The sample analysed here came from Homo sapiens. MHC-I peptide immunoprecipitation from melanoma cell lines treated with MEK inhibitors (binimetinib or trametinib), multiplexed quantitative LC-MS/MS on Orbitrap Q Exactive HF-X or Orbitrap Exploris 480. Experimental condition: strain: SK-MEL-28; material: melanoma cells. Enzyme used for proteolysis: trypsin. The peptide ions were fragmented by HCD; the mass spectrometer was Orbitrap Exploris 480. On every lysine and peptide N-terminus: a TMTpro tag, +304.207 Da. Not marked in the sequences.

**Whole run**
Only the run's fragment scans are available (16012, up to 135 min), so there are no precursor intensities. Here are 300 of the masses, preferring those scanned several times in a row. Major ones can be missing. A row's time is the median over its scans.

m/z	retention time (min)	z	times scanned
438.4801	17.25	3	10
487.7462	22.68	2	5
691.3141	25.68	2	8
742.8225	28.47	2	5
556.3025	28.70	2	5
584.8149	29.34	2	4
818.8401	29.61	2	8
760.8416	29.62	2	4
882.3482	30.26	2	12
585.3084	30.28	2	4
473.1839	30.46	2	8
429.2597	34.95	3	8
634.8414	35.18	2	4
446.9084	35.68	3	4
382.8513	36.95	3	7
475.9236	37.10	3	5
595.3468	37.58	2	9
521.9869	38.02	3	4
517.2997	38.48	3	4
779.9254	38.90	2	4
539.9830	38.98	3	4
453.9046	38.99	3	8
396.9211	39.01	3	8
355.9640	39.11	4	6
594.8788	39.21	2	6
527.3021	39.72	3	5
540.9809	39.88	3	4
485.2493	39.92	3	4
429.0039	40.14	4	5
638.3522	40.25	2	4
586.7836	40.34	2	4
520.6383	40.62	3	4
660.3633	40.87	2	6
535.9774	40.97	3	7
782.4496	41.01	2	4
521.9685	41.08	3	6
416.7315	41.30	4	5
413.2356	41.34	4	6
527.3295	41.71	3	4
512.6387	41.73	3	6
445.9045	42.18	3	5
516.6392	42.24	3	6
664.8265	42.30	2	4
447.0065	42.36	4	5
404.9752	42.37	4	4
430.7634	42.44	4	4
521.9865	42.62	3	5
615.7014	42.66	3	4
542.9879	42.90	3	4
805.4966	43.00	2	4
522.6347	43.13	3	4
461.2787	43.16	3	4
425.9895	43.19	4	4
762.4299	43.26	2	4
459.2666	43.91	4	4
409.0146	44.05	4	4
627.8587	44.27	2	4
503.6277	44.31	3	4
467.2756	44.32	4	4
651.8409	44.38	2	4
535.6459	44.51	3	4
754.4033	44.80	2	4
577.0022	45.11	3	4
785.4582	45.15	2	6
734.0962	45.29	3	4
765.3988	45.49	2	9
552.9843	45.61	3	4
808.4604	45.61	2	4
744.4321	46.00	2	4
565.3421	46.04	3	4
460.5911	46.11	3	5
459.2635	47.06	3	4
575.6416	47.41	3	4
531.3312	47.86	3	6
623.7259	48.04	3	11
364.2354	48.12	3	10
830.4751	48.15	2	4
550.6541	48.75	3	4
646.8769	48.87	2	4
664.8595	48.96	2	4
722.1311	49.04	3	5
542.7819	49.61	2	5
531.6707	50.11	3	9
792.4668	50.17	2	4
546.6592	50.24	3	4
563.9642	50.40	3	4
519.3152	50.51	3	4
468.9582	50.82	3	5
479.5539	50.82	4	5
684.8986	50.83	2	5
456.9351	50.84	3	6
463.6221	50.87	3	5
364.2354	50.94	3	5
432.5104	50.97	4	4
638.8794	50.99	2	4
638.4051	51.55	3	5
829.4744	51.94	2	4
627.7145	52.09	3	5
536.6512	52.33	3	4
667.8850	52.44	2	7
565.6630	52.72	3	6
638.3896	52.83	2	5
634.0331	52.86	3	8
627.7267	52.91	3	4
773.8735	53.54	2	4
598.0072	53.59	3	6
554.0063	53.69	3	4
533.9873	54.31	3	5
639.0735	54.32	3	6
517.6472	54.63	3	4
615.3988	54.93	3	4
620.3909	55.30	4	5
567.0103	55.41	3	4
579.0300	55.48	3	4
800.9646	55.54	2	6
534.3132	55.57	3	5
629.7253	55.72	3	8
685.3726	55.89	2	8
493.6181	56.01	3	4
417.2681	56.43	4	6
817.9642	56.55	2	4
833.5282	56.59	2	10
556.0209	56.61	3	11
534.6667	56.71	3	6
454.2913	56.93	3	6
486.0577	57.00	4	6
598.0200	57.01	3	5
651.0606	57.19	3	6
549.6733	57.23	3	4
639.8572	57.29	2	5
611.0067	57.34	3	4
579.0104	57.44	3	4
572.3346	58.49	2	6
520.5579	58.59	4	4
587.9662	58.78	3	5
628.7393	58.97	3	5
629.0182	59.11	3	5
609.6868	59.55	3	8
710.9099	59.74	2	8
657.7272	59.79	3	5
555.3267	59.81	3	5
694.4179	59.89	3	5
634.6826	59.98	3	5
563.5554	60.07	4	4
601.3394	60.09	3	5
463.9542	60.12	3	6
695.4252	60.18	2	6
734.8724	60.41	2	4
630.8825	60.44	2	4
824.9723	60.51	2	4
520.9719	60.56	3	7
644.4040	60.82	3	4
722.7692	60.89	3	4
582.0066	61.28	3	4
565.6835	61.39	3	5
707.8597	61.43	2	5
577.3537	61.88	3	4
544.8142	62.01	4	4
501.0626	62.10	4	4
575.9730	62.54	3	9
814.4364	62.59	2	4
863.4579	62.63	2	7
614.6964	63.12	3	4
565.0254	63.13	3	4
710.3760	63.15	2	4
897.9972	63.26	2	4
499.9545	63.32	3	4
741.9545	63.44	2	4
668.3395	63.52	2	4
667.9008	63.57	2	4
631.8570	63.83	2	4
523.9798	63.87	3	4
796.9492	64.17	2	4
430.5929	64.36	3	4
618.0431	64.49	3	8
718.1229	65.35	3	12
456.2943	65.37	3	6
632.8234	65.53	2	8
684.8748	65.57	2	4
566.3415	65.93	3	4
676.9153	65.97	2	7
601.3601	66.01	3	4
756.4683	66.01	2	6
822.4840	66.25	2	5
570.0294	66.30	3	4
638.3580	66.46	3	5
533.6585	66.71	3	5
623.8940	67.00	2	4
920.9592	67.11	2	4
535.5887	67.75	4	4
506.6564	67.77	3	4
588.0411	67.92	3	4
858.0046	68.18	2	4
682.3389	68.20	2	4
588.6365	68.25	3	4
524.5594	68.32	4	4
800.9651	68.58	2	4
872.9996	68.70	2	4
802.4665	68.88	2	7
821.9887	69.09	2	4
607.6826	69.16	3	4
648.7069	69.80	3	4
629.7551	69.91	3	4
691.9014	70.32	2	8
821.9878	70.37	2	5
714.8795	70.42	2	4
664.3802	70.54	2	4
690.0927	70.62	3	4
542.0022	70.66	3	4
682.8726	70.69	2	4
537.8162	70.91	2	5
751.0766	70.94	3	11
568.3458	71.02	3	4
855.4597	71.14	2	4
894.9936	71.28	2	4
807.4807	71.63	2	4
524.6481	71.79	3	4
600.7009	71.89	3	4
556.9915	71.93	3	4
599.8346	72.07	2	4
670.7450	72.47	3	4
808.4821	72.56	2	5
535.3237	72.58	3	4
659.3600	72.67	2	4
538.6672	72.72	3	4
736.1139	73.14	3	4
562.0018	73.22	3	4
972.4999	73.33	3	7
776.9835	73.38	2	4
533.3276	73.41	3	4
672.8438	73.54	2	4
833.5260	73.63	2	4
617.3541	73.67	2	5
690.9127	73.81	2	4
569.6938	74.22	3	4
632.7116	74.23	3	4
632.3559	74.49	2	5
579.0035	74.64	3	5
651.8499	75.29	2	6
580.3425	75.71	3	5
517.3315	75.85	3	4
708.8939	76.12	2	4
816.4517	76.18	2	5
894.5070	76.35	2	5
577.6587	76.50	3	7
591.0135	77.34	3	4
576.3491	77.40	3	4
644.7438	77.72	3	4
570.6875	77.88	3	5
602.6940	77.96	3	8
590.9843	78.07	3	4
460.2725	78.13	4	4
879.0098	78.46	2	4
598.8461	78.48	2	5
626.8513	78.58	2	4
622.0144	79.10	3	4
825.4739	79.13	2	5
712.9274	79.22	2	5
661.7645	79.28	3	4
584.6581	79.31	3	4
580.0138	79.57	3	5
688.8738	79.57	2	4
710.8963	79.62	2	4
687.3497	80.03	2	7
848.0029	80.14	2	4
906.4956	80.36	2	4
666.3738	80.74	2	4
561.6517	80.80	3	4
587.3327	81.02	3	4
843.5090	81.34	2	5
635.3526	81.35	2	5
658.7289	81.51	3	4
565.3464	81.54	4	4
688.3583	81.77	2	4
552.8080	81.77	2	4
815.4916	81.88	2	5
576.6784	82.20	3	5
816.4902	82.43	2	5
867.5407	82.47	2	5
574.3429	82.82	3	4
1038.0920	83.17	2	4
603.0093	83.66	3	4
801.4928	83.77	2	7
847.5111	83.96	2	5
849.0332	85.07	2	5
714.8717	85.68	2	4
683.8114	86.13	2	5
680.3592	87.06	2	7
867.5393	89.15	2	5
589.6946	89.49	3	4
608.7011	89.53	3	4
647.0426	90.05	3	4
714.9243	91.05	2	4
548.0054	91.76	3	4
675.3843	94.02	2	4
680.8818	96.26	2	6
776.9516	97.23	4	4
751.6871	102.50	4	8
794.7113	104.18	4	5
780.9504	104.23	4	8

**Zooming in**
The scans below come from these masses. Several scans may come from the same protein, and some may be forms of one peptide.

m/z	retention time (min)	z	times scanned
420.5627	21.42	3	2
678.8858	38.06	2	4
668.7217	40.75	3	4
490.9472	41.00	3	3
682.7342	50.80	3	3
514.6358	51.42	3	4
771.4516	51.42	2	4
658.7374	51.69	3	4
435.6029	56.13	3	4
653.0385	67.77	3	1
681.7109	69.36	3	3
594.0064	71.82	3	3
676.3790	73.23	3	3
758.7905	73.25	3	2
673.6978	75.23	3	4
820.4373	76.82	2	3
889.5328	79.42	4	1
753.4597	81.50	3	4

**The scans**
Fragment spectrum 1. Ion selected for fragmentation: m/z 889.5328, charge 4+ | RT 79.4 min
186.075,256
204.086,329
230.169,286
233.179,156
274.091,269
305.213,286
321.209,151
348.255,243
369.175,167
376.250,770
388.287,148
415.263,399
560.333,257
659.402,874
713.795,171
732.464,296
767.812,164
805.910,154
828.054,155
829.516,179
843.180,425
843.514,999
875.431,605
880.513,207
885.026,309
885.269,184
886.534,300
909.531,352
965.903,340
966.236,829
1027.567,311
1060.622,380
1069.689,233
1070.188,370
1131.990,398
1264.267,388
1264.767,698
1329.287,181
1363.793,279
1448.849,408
Matched peaks: 1070.188: y16^2 | 713.795: y16^3 | 1264.767: y19^2 | 843.514: y19^3 | 1329.287: y20^2 | 886.534: y20^3 | 1448.849: y23^2 | 966.236: y23^3 | 1060.622: y26^3 | 376.250: b1 | 560.333: b3 | 659.402: b4 | 1027.567: b8 | 880.513: b7-H2O | 348.255: a1 | 885.026: precursor-H2O^4 | 885.269: precursor-NH3^4 | 369.175: int(PAAE) | 305.213: intact tag
Hits: {"APSVPAAEPEYPKGIRAVLLGPPGAGK": "60%", "something unlisted": "40%"}
Source protein: Adenylate kinase 2, mitochondrial (AK2, P54819), if the peptide is right

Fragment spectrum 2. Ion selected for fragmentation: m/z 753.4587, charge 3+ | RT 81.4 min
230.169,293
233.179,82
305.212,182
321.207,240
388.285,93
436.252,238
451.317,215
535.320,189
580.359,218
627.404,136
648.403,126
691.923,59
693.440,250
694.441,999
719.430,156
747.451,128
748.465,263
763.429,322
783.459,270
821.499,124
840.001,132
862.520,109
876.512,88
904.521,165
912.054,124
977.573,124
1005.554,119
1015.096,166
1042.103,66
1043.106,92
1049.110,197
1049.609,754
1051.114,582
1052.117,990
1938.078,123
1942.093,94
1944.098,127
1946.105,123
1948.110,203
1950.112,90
Matched peaks: 451.317: y1 | 580.359: y2 | 693.440: y3 | 821.499: y4 | 627.404: y5^2 | 691.923: y6^2 | 748.465: y7^2 | 862.520: y9^2 | 912.054: y10^2 | 436.252: b1 | 535.320: b2 | 648.403: b3 | 763.429: b4 | 876.512: b5 | 1005.554: b6 | 719.430: b7^2 | 783.459: b8^2 | 840.001: b9^2 | 904.521: b10^2 | 747.451: precursor-H2O^3 | 305.212: intact tag
Hits: {"MVIDLEKQIEK": "99%"}
Source protein: Pre-mRNA-splicing factor SYF2 (SYF2, O95926)

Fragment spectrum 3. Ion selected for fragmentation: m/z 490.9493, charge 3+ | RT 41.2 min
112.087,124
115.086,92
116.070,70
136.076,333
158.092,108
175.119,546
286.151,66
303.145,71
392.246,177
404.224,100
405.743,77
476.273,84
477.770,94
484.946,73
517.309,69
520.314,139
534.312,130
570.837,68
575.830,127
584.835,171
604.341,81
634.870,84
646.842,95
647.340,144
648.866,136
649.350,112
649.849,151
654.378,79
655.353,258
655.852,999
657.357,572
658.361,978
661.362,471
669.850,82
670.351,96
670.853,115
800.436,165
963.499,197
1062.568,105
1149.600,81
Matched peaks: 175.119: y1 | 404.224: y3 | 517.309: y4 | 604.341: y5 | 661.362: y6 | 392.246: b1 | 654.378: b3 | 405.743: b4^2 | 477.770: b6^2 | 534.312: b7^2 | 584.835: b8^2 | 648.866: b9^2 | 158.092: y1-NH3 | 286.151: y2-NH3 | 800.436: y7-NH3 | 963.499: y8-NH3 | 1062.568: y9-NH3 | 575.830: b8-H2O^2 | 484.946: precursor-H2O^3 | 112.087: imm R-NH3 | 136.076: imm Y
Hits: {"SVYRGSLTQR": "99%"}
Source protein: Melanophilin (MLPH, Q9BV36)

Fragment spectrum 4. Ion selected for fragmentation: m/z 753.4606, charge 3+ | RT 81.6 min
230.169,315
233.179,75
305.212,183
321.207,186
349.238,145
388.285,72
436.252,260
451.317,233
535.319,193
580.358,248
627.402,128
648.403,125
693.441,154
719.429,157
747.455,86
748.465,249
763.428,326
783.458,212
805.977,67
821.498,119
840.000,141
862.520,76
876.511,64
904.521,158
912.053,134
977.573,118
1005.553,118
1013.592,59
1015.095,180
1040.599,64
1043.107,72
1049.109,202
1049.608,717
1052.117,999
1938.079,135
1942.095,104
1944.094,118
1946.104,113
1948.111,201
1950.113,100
Same precursor as scan 2 and at about the same time. The peaks in common include scan 2's y1, y2, y3, y4, y5^2, y7^2, y9^2 and y10^2.
Matched peaks: 451.317: y1 | 580.358: y2 | 693.441: y3 | 821.498: y4 | 627.402: y5^2 | 748.465: y7^2 | 805.977: y8^2 | 862.520: y9^2 | 912.053: y10^2 | 436.252: b1 | 535.319: b2 | 648.403: b3 | 763.428: b4 | 876.511: b5 | 1005.553: b6 | 719.429: b7^2 | 783.458: b8^2 | 840.000: b9^2 | 904.521: b10^2 | 747.455: precursor-H2O^3 | 305.212: intact tag
Hits: {"MVIDLEKQIEK": "99%"}
Source protein: Pre-mRNA-splicing factor SYF2 (SYF2, O95926)

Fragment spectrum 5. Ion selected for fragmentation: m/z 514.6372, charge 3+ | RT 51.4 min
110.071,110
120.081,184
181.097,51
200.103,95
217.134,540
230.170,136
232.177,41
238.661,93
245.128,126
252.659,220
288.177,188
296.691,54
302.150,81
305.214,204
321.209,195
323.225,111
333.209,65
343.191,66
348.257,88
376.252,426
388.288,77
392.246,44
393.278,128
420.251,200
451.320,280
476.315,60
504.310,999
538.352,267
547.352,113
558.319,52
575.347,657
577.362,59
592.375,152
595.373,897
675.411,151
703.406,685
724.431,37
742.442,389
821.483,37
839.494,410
Matched peaks: 451.320: y1 | 538.352: y2 | 595.373: y3 | 742.442: y4 | 839.494: y5 | 420.251: y5^2 | 376.252: b1 | 504.310: b2 | 575.347: b3 | 703.406: b4 | 577.362: y3-H2O | 724.431: y4-H2O | 821.483: y5-H2O | 558.319: b3-NH3 | 348.257: a1 | 476.315: a2 | 547.352: a3 | 675.411: a4 | 200.103: int(QA) | 217.134: int(PF-CO) | 245.128: int(PF) | 302.150: int(PFG) | 120.081: imm F | 305.214: intact tag
Hits: {"AQAQPFGSK": "99%"}
Source protein: Melanophilin (MLPH, Q9BV36)

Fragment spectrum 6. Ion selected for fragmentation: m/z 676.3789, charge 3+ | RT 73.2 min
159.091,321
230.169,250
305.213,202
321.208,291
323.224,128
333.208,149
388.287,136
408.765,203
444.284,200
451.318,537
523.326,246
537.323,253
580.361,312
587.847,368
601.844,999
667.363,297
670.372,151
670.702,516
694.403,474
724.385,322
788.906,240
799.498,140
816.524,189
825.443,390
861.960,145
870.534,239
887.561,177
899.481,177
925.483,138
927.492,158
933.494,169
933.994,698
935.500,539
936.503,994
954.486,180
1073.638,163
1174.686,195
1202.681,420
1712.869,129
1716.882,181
Matched peaks: 451.318: y1 | 580.361: y2 | 694.403: y3 | 825.443: y4 | 954.486: y5 | 816.524: b4 | 408.765: b4^2 | 887.561: b5 | 444.284: b5^2 | 1073.638: b6 | 537.323: b6^2 | 1202.681: b7 | 601.844: b7^2 | 667.363: b8^2 | 724.385: b9^2 | 788.906: b10^2 | 799.498: b4-NH3 | 870.534: b5-NH3 | 1174.686: a7 | 670.372: precursor-H2O^3 | 670.702: precursor-NH3^3 | 159.091: imm W | 305.213: intact tag
Hits: {"RILEAWEMNEK": "99%"}
Source protein: Serine/threonine-protein phosphatase 6 regulatory subunit 3 (PPP6R3, Q5H9R7)

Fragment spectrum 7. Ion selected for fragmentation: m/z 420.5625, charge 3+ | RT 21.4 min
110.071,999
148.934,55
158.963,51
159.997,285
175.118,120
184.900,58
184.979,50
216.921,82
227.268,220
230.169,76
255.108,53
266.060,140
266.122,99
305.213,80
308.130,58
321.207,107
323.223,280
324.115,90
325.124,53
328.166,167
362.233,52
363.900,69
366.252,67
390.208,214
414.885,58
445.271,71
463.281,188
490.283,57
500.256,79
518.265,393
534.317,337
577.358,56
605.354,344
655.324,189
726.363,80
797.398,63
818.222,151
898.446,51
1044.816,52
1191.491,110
Matched peaks: 175.118: y1 | 390.208: y3 | 518.265: y4 | 655.324: y5 | 328.166: y5^2 | 726.363: y6 | 797.398: y7 | 898.446: y8 | 362.233: b1 | 463.281: b2 | 534.317: b3 | 605.354: b4 | 500.256: y4-H2O | 445.271: b2-H2O | 577.358: a4 | 414.885: precursor-NH3^3 | 266.122: int(HQ) | 110.071: imm H | 305.213: intact tag
Hits: {"GTAAHQTNR": "99%"}
Source protein: Melanophilin (MLPH, Q9BV36)

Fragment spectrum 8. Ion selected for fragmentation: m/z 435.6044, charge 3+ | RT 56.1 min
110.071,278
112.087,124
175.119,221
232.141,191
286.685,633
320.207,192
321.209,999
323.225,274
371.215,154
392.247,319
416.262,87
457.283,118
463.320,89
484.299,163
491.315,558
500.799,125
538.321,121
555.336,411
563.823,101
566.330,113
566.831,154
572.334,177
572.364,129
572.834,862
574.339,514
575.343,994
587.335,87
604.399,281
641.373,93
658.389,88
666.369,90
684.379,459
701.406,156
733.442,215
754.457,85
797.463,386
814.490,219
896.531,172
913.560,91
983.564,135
Matched peaks: 175.119: y1 | 232.141: y2 | 572.364: y5 | 286.685: y5^2 | 701.406: y6 | 814.490: y7 | 913.560: y8 | 457.283: y8^2 | 392.247: b1 | 491.315: b2 | 604.399: b3 | 733.442: b4 | 371.215: y3-NH3 | 484.299: y4-NH3 | 555.336: y5-NH3 | 684.379: y6-NH3 | 797.463: y7-NH3 | 896.531: y8-NH3 | 463.320: a2 | 112.087: imm R-NH3
Hits: {"SVLEAIRGR": "99%"}
Source protein: Serine/threonine-protein phosphatase 6 regulatory subunit 3 (PPP6R3, Q5H9R7)

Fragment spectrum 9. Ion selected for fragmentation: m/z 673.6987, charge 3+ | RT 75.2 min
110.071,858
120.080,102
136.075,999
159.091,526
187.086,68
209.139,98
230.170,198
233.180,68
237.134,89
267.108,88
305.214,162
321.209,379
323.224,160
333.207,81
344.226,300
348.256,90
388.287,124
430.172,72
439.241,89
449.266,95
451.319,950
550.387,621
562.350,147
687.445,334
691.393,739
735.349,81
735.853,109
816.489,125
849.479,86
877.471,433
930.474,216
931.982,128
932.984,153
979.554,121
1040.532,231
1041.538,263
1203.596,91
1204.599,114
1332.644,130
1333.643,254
Matched peaks: 451.319: y1 | 550.387: y2 | 687.445: y3 | 344.226: y3^2 | 816.489: y4 | 979.554: y5 | 449.266: b2 | 562.350: b3 | 691.393: b4 | 877.471: b5 | 1040.532: b6 | 1203.596: b7 | 1332.644: b8 | 735.349: b9^2 | 849.479: a5 | 209.139: int(HV-CO) | 237.134: int(HV) | 267.108: int(EH) | 430.172: int(YEH) | 110.071: imm H | 136.075: imm Y | 159.091: imm W | 305.214: intact tag | 735.853: b9^2+i | 1041.538: b6+i | 1204.599: b7+i
Hits: {"GSLEWYYEHVK": "99%"}
Source protein: Melanophilin (MLPH, Q9BV36)

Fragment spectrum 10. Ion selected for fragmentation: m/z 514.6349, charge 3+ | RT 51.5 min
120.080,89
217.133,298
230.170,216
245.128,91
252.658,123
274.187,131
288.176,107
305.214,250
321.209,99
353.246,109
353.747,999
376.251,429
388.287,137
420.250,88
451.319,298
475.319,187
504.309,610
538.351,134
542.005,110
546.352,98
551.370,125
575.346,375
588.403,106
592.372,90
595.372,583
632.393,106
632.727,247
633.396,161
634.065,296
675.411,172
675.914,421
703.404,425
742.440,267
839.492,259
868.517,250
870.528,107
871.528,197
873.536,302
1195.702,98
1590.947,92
The same precursor as scan 5 and at about the same time. Shared peaks include scan 5's b3, b4, y1, y2, y3, y4, y5 and y5^2.
Matched peaks: 451.319: y1 | 538.351: y2 | 595.372: y3 | 742.440: y4 | 839.492: y5 | 420.250: y5^2 | 376.251: b1 | 504.309: b2 | 575.346: b3 | 703.404: b4 | 675.411: a4 | 120.080: imm F | 305.214: intact tag
Hits: {"AQAQPFGSK": "99%"}
Source protein: Melanophilin (MLPH, Q9BV36)

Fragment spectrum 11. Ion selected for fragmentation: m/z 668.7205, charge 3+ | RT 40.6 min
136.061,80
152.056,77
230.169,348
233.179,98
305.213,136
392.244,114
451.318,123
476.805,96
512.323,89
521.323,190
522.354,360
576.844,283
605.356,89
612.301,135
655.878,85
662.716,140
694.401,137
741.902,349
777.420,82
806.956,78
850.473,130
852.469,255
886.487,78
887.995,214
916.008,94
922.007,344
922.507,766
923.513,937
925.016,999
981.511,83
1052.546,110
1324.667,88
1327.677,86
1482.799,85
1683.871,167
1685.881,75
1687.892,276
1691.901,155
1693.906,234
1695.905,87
Matched peaks: 451.318: y1 | 522.354: y2 | 694.401: y4 | 852.469: y6 | 981.511: y7 | 1052.546: y8 | 806.956: y10^2 | 392.244: b1 | 476.805: b3^2 | 512.323: b4^2 | 576.844: b5^2 | 605.356: b6^2 | 655.878: b7^2 | 1482.799: b9 | 741.902: b9^2 | 777.420: b10^2 | 662.716: precursor-H2O^3 | 305.213: intact tag
Hits: {"SQKAEGTGDAK": "99%"}
Source protein: High mobility group nucleosome-binding domain-containing protein 4 (HMGN4, O00479)

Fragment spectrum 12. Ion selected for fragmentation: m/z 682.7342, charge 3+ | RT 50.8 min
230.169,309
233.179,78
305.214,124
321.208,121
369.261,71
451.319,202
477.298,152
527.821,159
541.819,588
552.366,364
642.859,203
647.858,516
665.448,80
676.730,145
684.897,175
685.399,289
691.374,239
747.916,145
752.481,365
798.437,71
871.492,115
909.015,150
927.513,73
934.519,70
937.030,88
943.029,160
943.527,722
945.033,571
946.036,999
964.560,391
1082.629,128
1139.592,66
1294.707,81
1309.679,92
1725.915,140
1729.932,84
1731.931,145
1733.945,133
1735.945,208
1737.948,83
Matched peaks: 451.319: y1 | 552.366: y2 | 665.448: y3 | 752.481: y4 | 964.560: y6 | 1309.679: y9 | 369.261: b1^2 | 477.298: b3^2 | 1082.629: b4 | 541.819: b4^2 | 1294.707: b6 | 647.858: b6^2 | 691.374: b7^2 | 747.916: b8^2 | 798.437: b9^2 | 676.730: precursor-H2O^3 | 305.214: intact tag
Hits: {"KSEEPDSITK": "99%"}
Source protein: E3 SUMO-protein ligase RanBP2 (RANBP2, P49792)

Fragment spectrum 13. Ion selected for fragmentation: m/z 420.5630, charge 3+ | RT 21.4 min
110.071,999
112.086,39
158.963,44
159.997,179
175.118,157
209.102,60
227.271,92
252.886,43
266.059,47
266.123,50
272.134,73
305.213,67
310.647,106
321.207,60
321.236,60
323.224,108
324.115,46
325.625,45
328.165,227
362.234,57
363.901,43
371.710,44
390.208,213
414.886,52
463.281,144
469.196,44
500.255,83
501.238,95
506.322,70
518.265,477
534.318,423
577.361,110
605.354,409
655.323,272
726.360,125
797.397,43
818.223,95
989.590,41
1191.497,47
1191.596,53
The same precursor as scan 7 and at about the same time. The peaks in common include that scan's b4, y1, y3, y4, y5, y5^2, y6 and y7.
Matched peaks: 175.118: y1 | 390.208: y3 | 518.265: y4 | 655.323: y5 | 328.165: y5^2 | 726.360: y6 | 797.397: y7 | 362.234: b1 | 463.281: b2 | 534.318: b3 | 605.354: b4 | 371.710: b5^2 | 272.134: y2-NH3 | 500.255: y4-H2O | 501.238: y4-NH3 | 506.322: a3 | 577.361: a4 | 414.886: precursor-NH3^3 | 209.102: int(AH) | 266.123: int(HQ) | 110.071: imm H | 112.086: imm R-NH3 | 305.213: intact tag
Hits: {"GTAAHQTNR": "99%"}
Source protein: Melanophilin (MLPH, Q9BV36)

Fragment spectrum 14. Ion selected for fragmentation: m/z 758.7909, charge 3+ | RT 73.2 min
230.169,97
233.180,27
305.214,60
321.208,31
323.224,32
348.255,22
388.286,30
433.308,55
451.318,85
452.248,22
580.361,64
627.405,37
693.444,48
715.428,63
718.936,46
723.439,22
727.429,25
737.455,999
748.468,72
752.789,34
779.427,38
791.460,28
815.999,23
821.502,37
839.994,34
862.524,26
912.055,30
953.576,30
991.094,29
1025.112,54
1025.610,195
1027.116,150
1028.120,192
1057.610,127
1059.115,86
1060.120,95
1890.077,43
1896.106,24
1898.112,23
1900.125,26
Relative to scan 4, this peptide measures about 15.99 Da heavier. The peaks in common include scan 4's y1, y2, y3, y4, y5^2, y7^2, y9^2 and y10^2. Moved by the same mass, divided by the ion's charge: scan 4's b1 to 452.248, b4 to 779.427, b7^2 to 727.429, b8^2 to 791.460.
Matched peaks: 451.318: y1 | 580.361: y2 | 693.444: y3 | 821.502: y4 | 627.405: y5^2 | 748.468: y7^2 | 862.524: y9^2 | 912.055: y10^2 | 452.248: b1 | 779.427: b4 | 727.429: b7^2 | 791.460: b8^2 | 433.308: y1-H2O | 715.428: b4-CH4SO | 737.455: precursor-CH4SO^3 | 752.789: precursor-H2O^3 | 305.214: intact tag
Hits: {"M(ox)VIDLEKQIEK": "99%"}
Source protein: Pre-mRNA-splicing factor SYF2 (SYF2, O95926)

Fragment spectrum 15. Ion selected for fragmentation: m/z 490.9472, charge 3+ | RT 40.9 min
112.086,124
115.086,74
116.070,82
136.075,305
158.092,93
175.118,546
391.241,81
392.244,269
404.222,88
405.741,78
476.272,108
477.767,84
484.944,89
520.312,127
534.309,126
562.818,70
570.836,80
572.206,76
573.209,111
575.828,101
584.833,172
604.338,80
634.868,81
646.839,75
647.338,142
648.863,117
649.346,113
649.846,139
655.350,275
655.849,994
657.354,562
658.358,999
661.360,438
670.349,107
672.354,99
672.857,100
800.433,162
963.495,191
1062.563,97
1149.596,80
The same precursor as scan 3 and at about the same time. The peaks in common include that scan's b6^2, b7^2, b8^2, b9^2, y1, y3, y5 and y6.
Matched peaks: 175.118: y1 | 404.222: y3 | 604.338: y5 | 661.360: y6 | 392.244: b1 | 405.741: b4^2 | 477.767: b6^2 | 534.309: b7^2 | 584.833: b8^2 | 648.863: b9^2 | 158.092: y1-NH3 | 800.433: y7-NH3 | 963.495: y8-NH3 | 1062.563: y9-NH3 | 575.828: b8-H2O^2 | 484.944: precursor-H2O^3 | 112.086: imm R-NH3 | 136.075: imm Y
Hits: {"SVYRGSLTQR": "99%"}
Source protein: Melanophilin (MLPH, Q9BV36)

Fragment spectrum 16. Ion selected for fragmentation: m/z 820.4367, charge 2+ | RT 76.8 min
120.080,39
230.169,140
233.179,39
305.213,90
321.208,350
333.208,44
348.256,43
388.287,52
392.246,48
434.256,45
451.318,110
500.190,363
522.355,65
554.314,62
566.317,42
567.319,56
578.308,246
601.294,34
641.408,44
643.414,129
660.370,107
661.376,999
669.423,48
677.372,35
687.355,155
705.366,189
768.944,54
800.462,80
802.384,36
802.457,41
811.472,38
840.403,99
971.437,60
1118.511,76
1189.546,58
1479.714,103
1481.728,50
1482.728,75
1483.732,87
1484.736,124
Matched peaks: 451.318: y1 | 522.355: y2 | 669.423: y3 | 800.462: y4 | 392.246: b1 | 840.403: b5 | 971.437: b6 | 1118.511: b7 | 1189.546: b8 | 120.080: imm F | 305.213: intact tag
Hits: {"SGFEDMFAK": "85%", "something unlisted": "15%"}
Source protein: E3 SUMO-protein ligase RanBP2 (RANBP2, P49792)

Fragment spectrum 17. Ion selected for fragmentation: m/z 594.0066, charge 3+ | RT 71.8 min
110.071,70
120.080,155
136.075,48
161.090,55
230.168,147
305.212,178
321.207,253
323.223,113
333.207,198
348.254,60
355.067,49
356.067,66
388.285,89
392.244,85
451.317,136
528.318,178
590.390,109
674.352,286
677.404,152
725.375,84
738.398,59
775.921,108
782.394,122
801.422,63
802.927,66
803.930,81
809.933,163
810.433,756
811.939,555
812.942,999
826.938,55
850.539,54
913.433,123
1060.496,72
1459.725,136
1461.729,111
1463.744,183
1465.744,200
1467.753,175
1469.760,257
Matched peaks: 451.317: y1 | 528.318: y6^2 | 392.244: b1 | 725.375: b4 | 782.394: b5 | 913.433: b6 | 1060.496: b7 | 590.390: y2-NH3 | 850.539: y4-NH3 | 120.080: imm F | 305.212: intact tag
Hits: {"SGFEGMFIRK": "99%"}
Source protein: E3 SUMO-protein ligase RanBP2 (RANBP2, P49792)

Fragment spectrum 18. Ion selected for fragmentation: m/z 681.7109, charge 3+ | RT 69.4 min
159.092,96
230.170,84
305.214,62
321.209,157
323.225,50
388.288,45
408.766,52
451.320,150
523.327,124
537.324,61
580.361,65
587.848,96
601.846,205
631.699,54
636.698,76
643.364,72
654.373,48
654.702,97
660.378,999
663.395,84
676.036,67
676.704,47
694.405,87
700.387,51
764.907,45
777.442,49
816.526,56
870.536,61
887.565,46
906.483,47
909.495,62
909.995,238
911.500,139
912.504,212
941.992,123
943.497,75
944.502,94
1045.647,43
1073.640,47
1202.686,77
Compared with scan 6, this peptide measures about 16.00 Da heavier. The peaks in common include scan 6's b5, b6, b6^2, b7, b7^2, y1, y2 and y3.
Matched peaks: 451.320: y1 | 580.361: y2 | 694.405: y3 | 816.526: b4 | 408.766: b4^2 | 887.565: b5 | 1073.640: b6 | 537.324: b6^2 | 1202.686: b7 | 601.846: b7^2 | 777.442: y4-CH4SO | 906.483: y5-CH4SO | 870.536: b5-NH3 | 1045.647: a6 | 660.378: precursor-CH4SO^3 | 676.036: precursor-NH3^3 | 159.092: imm W | 305.214: intact tag
Hits: {"RILEAWEM(ox)NEK": "99%"}
Source protein: Serine/threonine-protein phosphatase 6 regulatory subunit 3 (PPP6R3, Q5H9R7)

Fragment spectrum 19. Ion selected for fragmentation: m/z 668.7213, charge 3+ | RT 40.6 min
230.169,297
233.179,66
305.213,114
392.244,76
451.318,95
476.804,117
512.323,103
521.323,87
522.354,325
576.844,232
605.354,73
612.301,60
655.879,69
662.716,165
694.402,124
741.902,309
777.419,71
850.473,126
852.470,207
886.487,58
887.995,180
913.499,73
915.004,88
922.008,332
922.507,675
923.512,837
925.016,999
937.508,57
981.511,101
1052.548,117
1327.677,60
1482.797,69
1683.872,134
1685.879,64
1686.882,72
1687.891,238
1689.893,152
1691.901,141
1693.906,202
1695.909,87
The same precursor as scan 11 and at about the same time. Recurring here: that scan's b9^2, b10^2, y1, y2, y4, y6, y7 and y8.
Matched peaks: 451.318: y1 | 522.354: y2 | 694.402: y4 | 852.470: y6 | 981.511: y7 | 1052.548: y8 | 392.244: b1 | 476.804: b3^2 | 512.323: b4^2 | 576.844: b5^2 | 605.354: b6^2 | 655.879: b7^2 | 1482.797: b9 | 741.902: b9^2 | 777.419: b10^2 | 662.716: precursor-H2O^3 | 305.213: intact tag
Hits: {"SQKAEGTGDAK": "99%"}
Source protein: High mobility group nucleosome-binding domain-containing protein 4 (HMGN4, O00479)

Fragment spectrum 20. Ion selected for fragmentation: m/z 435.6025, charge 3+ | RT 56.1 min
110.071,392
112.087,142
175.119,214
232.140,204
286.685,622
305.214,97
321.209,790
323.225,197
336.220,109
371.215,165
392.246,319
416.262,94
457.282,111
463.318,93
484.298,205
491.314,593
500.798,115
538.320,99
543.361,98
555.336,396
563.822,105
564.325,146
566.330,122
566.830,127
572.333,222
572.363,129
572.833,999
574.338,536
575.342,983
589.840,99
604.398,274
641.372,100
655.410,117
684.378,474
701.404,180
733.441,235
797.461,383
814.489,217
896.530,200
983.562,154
Same precursor as scan 8 and at about the same time. Recurring here: that scan's b4, y1, y2, y5, y5^2, y6, y7 and y8^2.
Matched peaks: 175.119: y1 | 232.140: y2 | 572.363: y5 | 286.685: y5^2 | 701.404: y6 | 814.489: y7 | 457.282: y8^2 | 392.246: b1 | 491.314: b2 | 604.398: b3 | 733.441: b4 | 371.215: y3-NH3 | 484.298: y4-NH3 | 555.336: y5-NH3 | 684.378: y6-NH3 | 797.461: y7-NH3 | 896.530: y8-NH3 | 463.318: a2 | 112.087: imm R-NH3 | 305.214: intact tag
Hits: {"SVLEAIRGR": "99%"}
Source protein: Serine/threonine-protein phosphatase 6 regulatory subunit 3 (PPP6R3, Q5H9R7)

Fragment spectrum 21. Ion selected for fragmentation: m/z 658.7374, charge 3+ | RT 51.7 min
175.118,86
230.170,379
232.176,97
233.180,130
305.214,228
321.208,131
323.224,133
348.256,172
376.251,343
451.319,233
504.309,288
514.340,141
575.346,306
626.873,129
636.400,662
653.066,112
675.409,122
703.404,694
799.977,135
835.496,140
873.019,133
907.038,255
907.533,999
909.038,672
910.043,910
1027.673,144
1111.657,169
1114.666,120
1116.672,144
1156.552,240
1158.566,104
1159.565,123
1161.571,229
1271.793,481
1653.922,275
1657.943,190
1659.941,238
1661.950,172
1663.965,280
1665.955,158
Against scan 5, the neutral mass is about 432.30 Da heavier. Recurring here: scan 5's b1, b2, b3, b4 and y1. Moved by the same mass, divided by the ion's charge: that scan's y3 to 1027.673 (y4 here), y5 to 1271.793 (y6 here), y5^2 to 636.400 (y6^2 here).
Matched peaks: 451.319: y1 | 1027.673: y4 | 514.340: y4^2 | 1271.793: y6 | 636.400: y6^2 | 799.977: y9^2 | 376.251: b1 | 504.309: b2 | 575.346: b3 | 703.404: b4 | 348.256: a1 | 675.409: a4 | 653.066: precursor-NH3^3 | 305.214: intact tag
Hits: {"AQAQPFGSKK": "99%"}
Source protein: Melanophilin (MLPH, Q9BV36)

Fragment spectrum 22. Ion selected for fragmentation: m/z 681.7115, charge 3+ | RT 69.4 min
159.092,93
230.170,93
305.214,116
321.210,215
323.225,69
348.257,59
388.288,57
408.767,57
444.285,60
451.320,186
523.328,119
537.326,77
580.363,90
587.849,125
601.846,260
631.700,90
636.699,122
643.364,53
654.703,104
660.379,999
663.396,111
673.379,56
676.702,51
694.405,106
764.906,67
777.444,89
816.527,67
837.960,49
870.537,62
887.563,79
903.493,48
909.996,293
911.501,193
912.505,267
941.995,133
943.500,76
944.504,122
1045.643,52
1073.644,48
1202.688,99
Same precursor as scan 18 and at about the same time. The peaks in common include scan 18's b5, b6, b6^2, b7, b7^2, y1, y2 and y3.
Matched peaks: 451.320: y1 | 580.363: y2 | 694.405: y3 | 816.527: b4 | 408.767: b4^2 | 887.563: b5 | 444.285: b5^2 | 1073.644: b6 | 537.326: b6^2 | 1202.688: b7 | 601.846: b7^2 | 777.444: y4-CH4SO | 870.537: b5-NH3 | 1045.643: a6 | 660.379: precursor-CH4SO^3 | 159.092: imm W | 305.214: intact tag
Hits: {"RILEAWEM(ox)NEK": "99%"}
Source protein: Serine/threonine-protein phosphatase 6 regulatory subunit 3 (PPP6R3, Q5H9R7)

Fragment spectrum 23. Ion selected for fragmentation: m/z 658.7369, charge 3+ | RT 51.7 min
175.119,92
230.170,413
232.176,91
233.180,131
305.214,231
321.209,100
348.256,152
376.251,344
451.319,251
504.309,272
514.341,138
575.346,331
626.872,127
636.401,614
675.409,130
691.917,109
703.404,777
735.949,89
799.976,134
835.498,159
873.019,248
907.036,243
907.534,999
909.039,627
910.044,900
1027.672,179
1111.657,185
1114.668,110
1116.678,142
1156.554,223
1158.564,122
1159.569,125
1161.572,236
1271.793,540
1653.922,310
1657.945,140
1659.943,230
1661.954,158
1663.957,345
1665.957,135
The same precursor as scan 21 and at about the same time. The peaks in common include scan 21's b3, b4, y1, y4, y4^2, y6, y6^2 and y9^2.
Matched peaks: 451.319: y1 | 1027.672: y4 | 514.341: y4^2 | 1271.793: y6 | 636.401: y6^2 | 735.949: y8^2 | 799.976: y9^2 | 376.251: b1 | 504.309: b2 | 575.346: b3 | 703.404: b4 | 691.917: y7-NH3^2 | 348.256: a1 | 675.409: a4 | 305.214: intact tag
Hits: {"AQAQPFGSKK": "99%"}
Source protein: Melanophilin (MLPH, Q9BV36)

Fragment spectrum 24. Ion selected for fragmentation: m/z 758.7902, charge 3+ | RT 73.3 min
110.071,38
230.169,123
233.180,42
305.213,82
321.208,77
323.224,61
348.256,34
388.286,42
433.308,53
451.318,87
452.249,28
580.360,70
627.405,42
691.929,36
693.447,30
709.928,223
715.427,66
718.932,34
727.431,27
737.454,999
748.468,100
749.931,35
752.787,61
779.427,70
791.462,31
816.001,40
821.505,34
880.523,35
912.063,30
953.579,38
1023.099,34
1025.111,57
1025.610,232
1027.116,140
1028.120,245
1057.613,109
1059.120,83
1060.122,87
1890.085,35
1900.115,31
The same precursor as scan 14 and at about the same time. The peaks in common include that scan's b8^2, y1, y2, y3, y4, y5^2, y7^2 and y10^2.
Matched peaks: 451.318: y1 | 580.360: y2 | 693.447: y3 | 821.505: y4 | 627.405: y5^2 | 691.929: y6^2 | 748.468: y7^2 | 912.063: y10^2 | 452.249: b1 | 779.427: b4 | 727.431: b7^2 | 791.462: b8^2 | 433.308: y1-H2O | 715.427: b4-CH4SO | 737.454: precursor-CH4SO^3 | 752.787: precursor-H2O^3 | 305.213: intact tag
Hits: {"M(ox)VIDLEKQIEK": "99%"}
Source protein: Pre-mRNA-splicing factor SYF2 (SYF2, O95926)

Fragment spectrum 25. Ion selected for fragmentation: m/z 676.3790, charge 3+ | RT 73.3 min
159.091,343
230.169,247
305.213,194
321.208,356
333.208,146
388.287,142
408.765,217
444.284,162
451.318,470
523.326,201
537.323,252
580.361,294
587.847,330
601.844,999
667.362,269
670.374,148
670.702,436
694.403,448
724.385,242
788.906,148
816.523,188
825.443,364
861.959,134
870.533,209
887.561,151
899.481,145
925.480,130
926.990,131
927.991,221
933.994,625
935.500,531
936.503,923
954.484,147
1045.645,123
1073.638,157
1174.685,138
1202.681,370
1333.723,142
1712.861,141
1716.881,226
The same precursor as scan 6 and at about the same time. Recurring here: scan 6's b8^2, b9^2, b10^2, y1, y2, y3, y4 and y5.
Matched peaks: 451.318: y1 | 580.361: y2 | 694.403: y3 | 825.443: y4 | 954.484: y5 | 816.523: b4 | 408.765: b4^2 | 887.561: b5 | 444.284: b5^2 | 1073.638: b6 | 537.323: b6^2 | 1202.681: b7 | 601.844: b7^2 | 1333.723: b8 | 667.362: b8^2 | 724.385: b9^2 | 788.906: b10^2 | 870.533: b5-NH3 | 1045.645: a6 | 1174.685: a7 | 670.374: precursor-H2O^3 | 670.702: precursor-NH3^3 | 159.091: imm W | 305.213: intact tag
Hits: {"RILEAWEMNEK": "99%"}
Source protein: Serine/threonine-protein phosphatase 6 regulatory subunit 3 (PPP6R3, Q5H9R7)

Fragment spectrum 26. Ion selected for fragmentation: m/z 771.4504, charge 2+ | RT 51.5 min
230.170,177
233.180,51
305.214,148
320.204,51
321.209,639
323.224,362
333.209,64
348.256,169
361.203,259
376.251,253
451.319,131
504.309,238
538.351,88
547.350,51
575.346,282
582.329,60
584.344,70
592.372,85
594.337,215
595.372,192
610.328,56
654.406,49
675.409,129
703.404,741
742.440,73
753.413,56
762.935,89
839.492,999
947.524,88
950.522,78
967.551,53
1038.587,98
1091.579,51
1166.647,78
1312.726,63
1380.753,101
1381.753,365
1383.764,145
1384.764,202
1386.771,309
The same neutral mass as scan 10, in a different charge state and at about the same time. Recurring here: that scan's b2, b3, b4, y1, y2, y3, y4 and y5.
Matched peaks: 451.319: y1 | 538.351: y2 | 595.372: y3 | 742.440: y4 | 839.492: y5 | 967.551: y6 | 1038.587: y7 | 1166.647: y8 | 376.251: b1 | 504.309: b2 | 575.346: b3 | 703.404: b4 | 947.524: b6 | 1091.579: b8 | 950.522: y6-NH3 | 348.256: a1 | 547.350: a3 | 675.409: a4 | 762.935: precursor-NH3^2 | 305.214: intact tag
Hits: {"AQAQPFGSK": "99%"}
Source protein: Melanophilin (MLPH, Q9BV36)

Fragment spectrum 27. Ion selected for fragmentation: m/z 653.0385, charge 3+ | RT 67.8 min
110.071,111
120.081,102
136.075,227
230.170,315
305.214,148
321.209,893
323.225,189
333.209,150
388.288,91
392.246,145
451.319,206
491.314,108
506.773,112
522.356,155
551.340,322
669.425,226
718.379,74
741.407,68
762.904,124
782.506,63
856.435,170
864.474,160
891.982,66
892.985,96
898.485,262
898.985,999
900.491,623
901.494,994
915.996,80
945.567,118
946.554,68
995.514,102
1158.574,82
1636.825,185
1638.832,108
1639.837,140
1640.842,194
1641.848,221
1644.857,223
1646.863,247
Matched peaks: 451.319: y1 | 522.356: y2 | 669.425: y3 | 782.506: y4 | 945.567: y5 | 551.340: y6^2 | 392.246: b1 | 491.314: b2 | 741.407: b4 | 856.435: b5 | 506.773: b6^2 | 718.379: b9^2 | 995.514: b6-NH3 | 1158.574: b7-NH3 | 120.081: imm F | 136.075: imm Y | 305.214: intact tag
Hits: {"SVYSDRYIFAK": "99%"}
Source protein: Deoxyguanosine kinase, mitochondrial (DGUOK, Q16854)

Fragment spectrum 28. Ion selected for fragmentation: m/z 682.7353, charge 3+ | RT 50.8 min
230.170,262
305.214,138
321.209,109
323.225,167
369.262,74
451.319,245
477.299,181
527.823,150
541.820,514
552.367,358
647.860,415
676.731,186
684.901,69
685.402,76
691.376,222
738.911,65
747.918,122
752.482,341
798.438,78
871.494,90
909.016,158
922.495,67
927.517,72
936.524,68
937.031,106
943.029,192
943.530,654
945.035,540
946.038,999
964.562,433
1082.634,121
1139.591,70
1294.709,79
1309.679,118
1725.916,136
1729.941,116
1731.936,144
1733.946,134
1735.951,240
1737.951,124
Same precursor as scan 12 and at about the same time. Shared peaks include scan 12's b7^2, b8^2, b9^2, y1, y2, y4, y6 and y9.
Matched peaks: 451.319: y1 | 552.367: y2 | 752.482: y4 | 964.562: y6 | 1309.679: y9 | 369.262: b1^2 | 477.299: b3^2 | 1082.634: b4 | 541.820: b4^2 | 1294.709: b6 | 647.860: b6^2 | 691.376: b7^2 | 747.918: b8^2 | 798.438: b9^2 | 738.911: b8-H2O^2 | 676.731: precursor-H2O^3 | 305.214: intact tag
Hits: {"KSEEPDSITK": "99%"}
Source protein: E3 SUMO-protein ligase RanBP2 (RANBP2, P49792)

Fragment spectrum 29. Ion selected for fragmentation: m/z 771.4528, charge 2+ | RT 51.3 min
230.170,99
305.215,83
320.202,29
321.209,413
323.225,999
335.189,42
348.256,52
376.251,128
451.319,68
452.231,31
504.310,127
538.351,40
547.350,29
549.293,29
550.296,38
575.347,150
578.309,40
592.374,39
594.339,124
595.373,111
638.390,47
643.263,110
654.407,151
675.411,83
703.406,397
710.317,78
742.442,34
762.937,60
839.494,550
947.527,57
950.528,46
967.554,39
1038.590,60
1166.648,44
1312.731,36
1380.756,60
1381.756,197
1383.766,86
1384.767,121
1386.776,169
Same neutral mass as scan 5, in a different charge state and at about the same time. Shared peaks include that scan's b2, b3, b4, y1, y2, y3, y4 and y5.
Matched peaks: 451.319: y1 | 538.351: y2 | 595.373: y3 | 742.442: y4 | 839.494: y5 | 967.554: y6 | 1038.590: y7 | 1166.648: y8 | 376.251: b1 | 504.310: b2 | 575.347: b3 | 703.406: b4 | 947.527: b6 | 950.528: y6-NH3 | 348.256: a1 | 547.350: a3 | 675.411: a4 | 762.937: precursor-NH3^2 | 305.215: intact tag
Hits: {"AQAQPFGSK": "99%"}
Source protein: Melanophilin (MLPH, Q9BV36)

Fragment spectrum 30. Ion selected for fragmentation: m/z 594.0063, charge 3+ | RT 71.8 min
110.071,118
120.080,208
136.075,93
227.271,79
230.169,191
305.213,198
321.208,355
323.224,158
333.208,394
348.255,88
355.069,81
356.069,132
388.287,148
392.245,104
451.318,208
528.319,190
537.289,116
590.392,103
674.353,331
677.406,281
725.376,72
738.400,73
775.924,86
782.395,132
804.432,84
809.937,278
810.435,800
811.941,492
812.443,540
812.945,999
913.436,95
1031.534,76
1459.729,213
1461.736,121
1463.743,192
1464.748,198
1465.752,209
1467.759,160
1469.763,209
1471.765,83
Same precursor as scan 17 and at about the same time. The peaks in common include scan 17's b1, b4, b5, b6, y1 and y6^2.
Matched peaks: 451.318: y1 | 528.319: y6^2 | 392.245: b1 | 725.376: b4 | 782.395: b5 | 913.436: b6 | 590.392: y2-NH3 | 120.080: imm F | 305.213: intact tag
Hits: {"SGFEGMFIRK": "90%"}
Source protein: E3 SUMO-protein ligase RanBP2 (RANBP2, P49792)

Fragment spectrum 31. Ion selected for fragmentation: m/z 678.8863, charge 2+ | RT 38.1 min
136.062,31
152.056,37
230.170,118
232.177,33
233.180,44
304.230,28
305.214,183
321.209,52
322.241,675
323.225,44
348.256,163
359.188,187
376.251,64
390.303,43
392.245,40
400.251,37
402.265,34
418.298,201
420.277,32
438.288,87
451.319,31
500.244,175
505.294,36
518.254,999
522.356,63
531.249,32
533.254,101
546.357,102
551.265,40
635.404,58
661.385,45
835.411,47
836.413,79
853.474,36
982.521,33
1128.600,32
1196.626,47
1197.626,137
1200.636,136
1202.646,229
Relative to scan 11, the neutral mass is about 647.38 Da lighter. Shared peaks include scan 11's y1 and y2. Shifted by that mass: scan 11's b9 to 835.411 (b6 here).
Matched peaks: 451.319: y1 | 522.356: y2 | 376.251: b1 | 505.294: b2 | 835.411: b6 | 348.256: a1 | 305.214: intact tag
Hits: {"AEGTGDAK": "65%", "something unlisted": "35%"}
Source protein: High mobility group nucleosome-binding domain-containing protein 4 (HMGN4, O00479), if the peptide is right

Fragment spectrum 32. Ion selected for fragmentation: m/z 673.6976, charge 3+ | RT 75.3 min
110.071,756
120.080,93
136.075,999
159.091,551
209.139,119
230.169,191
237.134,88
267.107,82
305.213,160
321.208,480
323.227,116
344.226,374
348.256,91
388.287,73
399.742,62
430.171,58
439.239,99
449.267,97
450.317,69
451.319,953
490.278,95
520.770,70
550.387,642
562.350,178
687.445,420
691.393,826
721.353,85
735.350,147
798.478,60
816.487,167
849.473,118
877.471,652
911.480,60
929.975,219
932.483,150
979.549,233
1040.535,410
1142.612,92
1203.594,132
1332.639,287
Same precursor as scan 9 and at about the same time. Recurring here: that scan's b8, b9^2, y1, y2, y3, y3^2, y4 and y5.
Matched peaks: 451.319: y1 | 550.387: y2 | 687.445: y3 | 344.226: y3^2 | 816.487: y4 | 979.549: y5 | 490.278: y5^2 | 1142.612: y6 | 449.267: b2 | 562.350: b3 | 691.393: b4 | 877.471: b5 | 1040.535: b6 | 1203.594: b7 | 1332.639: b8 | 735.350: b9^2 | 798.478: y4-H2O | 399.742: y4-H2O^2 | 849.473: a5 | 209.139: int(HV-CO) | 237.134: int(HV) | 267.107: int(EH) | 430.171: int(YEH) | 110.071: imm H | 136.075: imm Y | 159.091: imm W | 305.213: intact tag
Hits: {"GSLEWYYEHVK": "99%"}
Source protein: Melanophilin (MLPH, Q9BV36)

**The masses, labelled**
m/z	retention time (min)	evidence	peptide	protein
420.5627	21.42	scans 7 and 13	GTAAHQTNR	MLPH
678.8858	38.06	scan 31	AEGTGDAK (uncertain)	HMGN4, if the peptide is right
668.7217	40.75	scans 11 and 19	SQKAEGTGDAK	HMGN4
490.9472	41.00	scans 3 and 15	SVYRGSLTQR	MLPH
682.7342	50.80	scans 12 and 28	KSEEPDSITK	RANBP2
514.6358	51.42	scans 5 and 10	AQAQPFGSK	MLPH
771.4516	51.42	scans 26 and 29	AQAQPFGSK	MLPH
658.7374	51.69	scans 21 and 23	AQAQPFGSKK	MLPH
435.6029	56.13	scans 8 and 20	SVLEAIRGR	PPP6R3
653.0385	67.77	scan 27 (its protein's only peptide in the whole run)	SVYSDRYIFAK	DGUOK (rests on one peptide)
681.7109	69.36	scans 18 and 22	RILEAWEM(ox)NEK	PPP6R3
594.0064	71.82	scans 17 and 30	SGFEGMFIRK	RANBP2
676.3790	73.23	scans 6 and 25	RILEAWEMNEK	PPP6R3
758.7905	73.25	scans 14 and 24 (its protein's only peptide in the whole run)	M(ox)VIDLEKQIEK	SYF2 (rests on one peptide)
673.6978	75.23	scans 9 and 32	GSLEWYYEHVK	MLPH
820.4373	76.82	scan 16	SGFEDMFAK	RANBP2
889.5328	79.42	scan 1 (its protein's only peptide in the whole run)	APSVPAAEPEYPKGIRAVLLGPPGAGK (uncertain)	AK2, if the peptide is right (rests on one peptide)
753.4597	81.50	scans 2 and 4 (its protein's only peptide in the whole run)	MVIDLEKQIEK	SYF2 (rests on one peptide)

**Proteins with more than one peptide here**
- Scans 3, 5, 7, 9, 10, 13, 15, 21, 23, 26, 29 and 32: 5 peptides of Melanophilin (MLPH, Q9BV36). These scans cover residues 116-126, 177-186, 432-440 and 569-578 of its 600 residues.
- Scans 6, 8, 18, 20, 22 and 25: 2 peptides of Serine/threonine-protein phosphatase 6 regulatory subunit 3 (PPP6R3, Q5H9R7). These scans cover residues 304-312 and 436-446 of its 873 residues.
- Scans 12, 16, 17, 28 and 30: 3 peptides of E3 SUMO-protein ligase RanBP2 (RANBP2, P49792). These scans cover residues 1534-1542, 1773-1782 and 2792-2801 of its 3224 residues.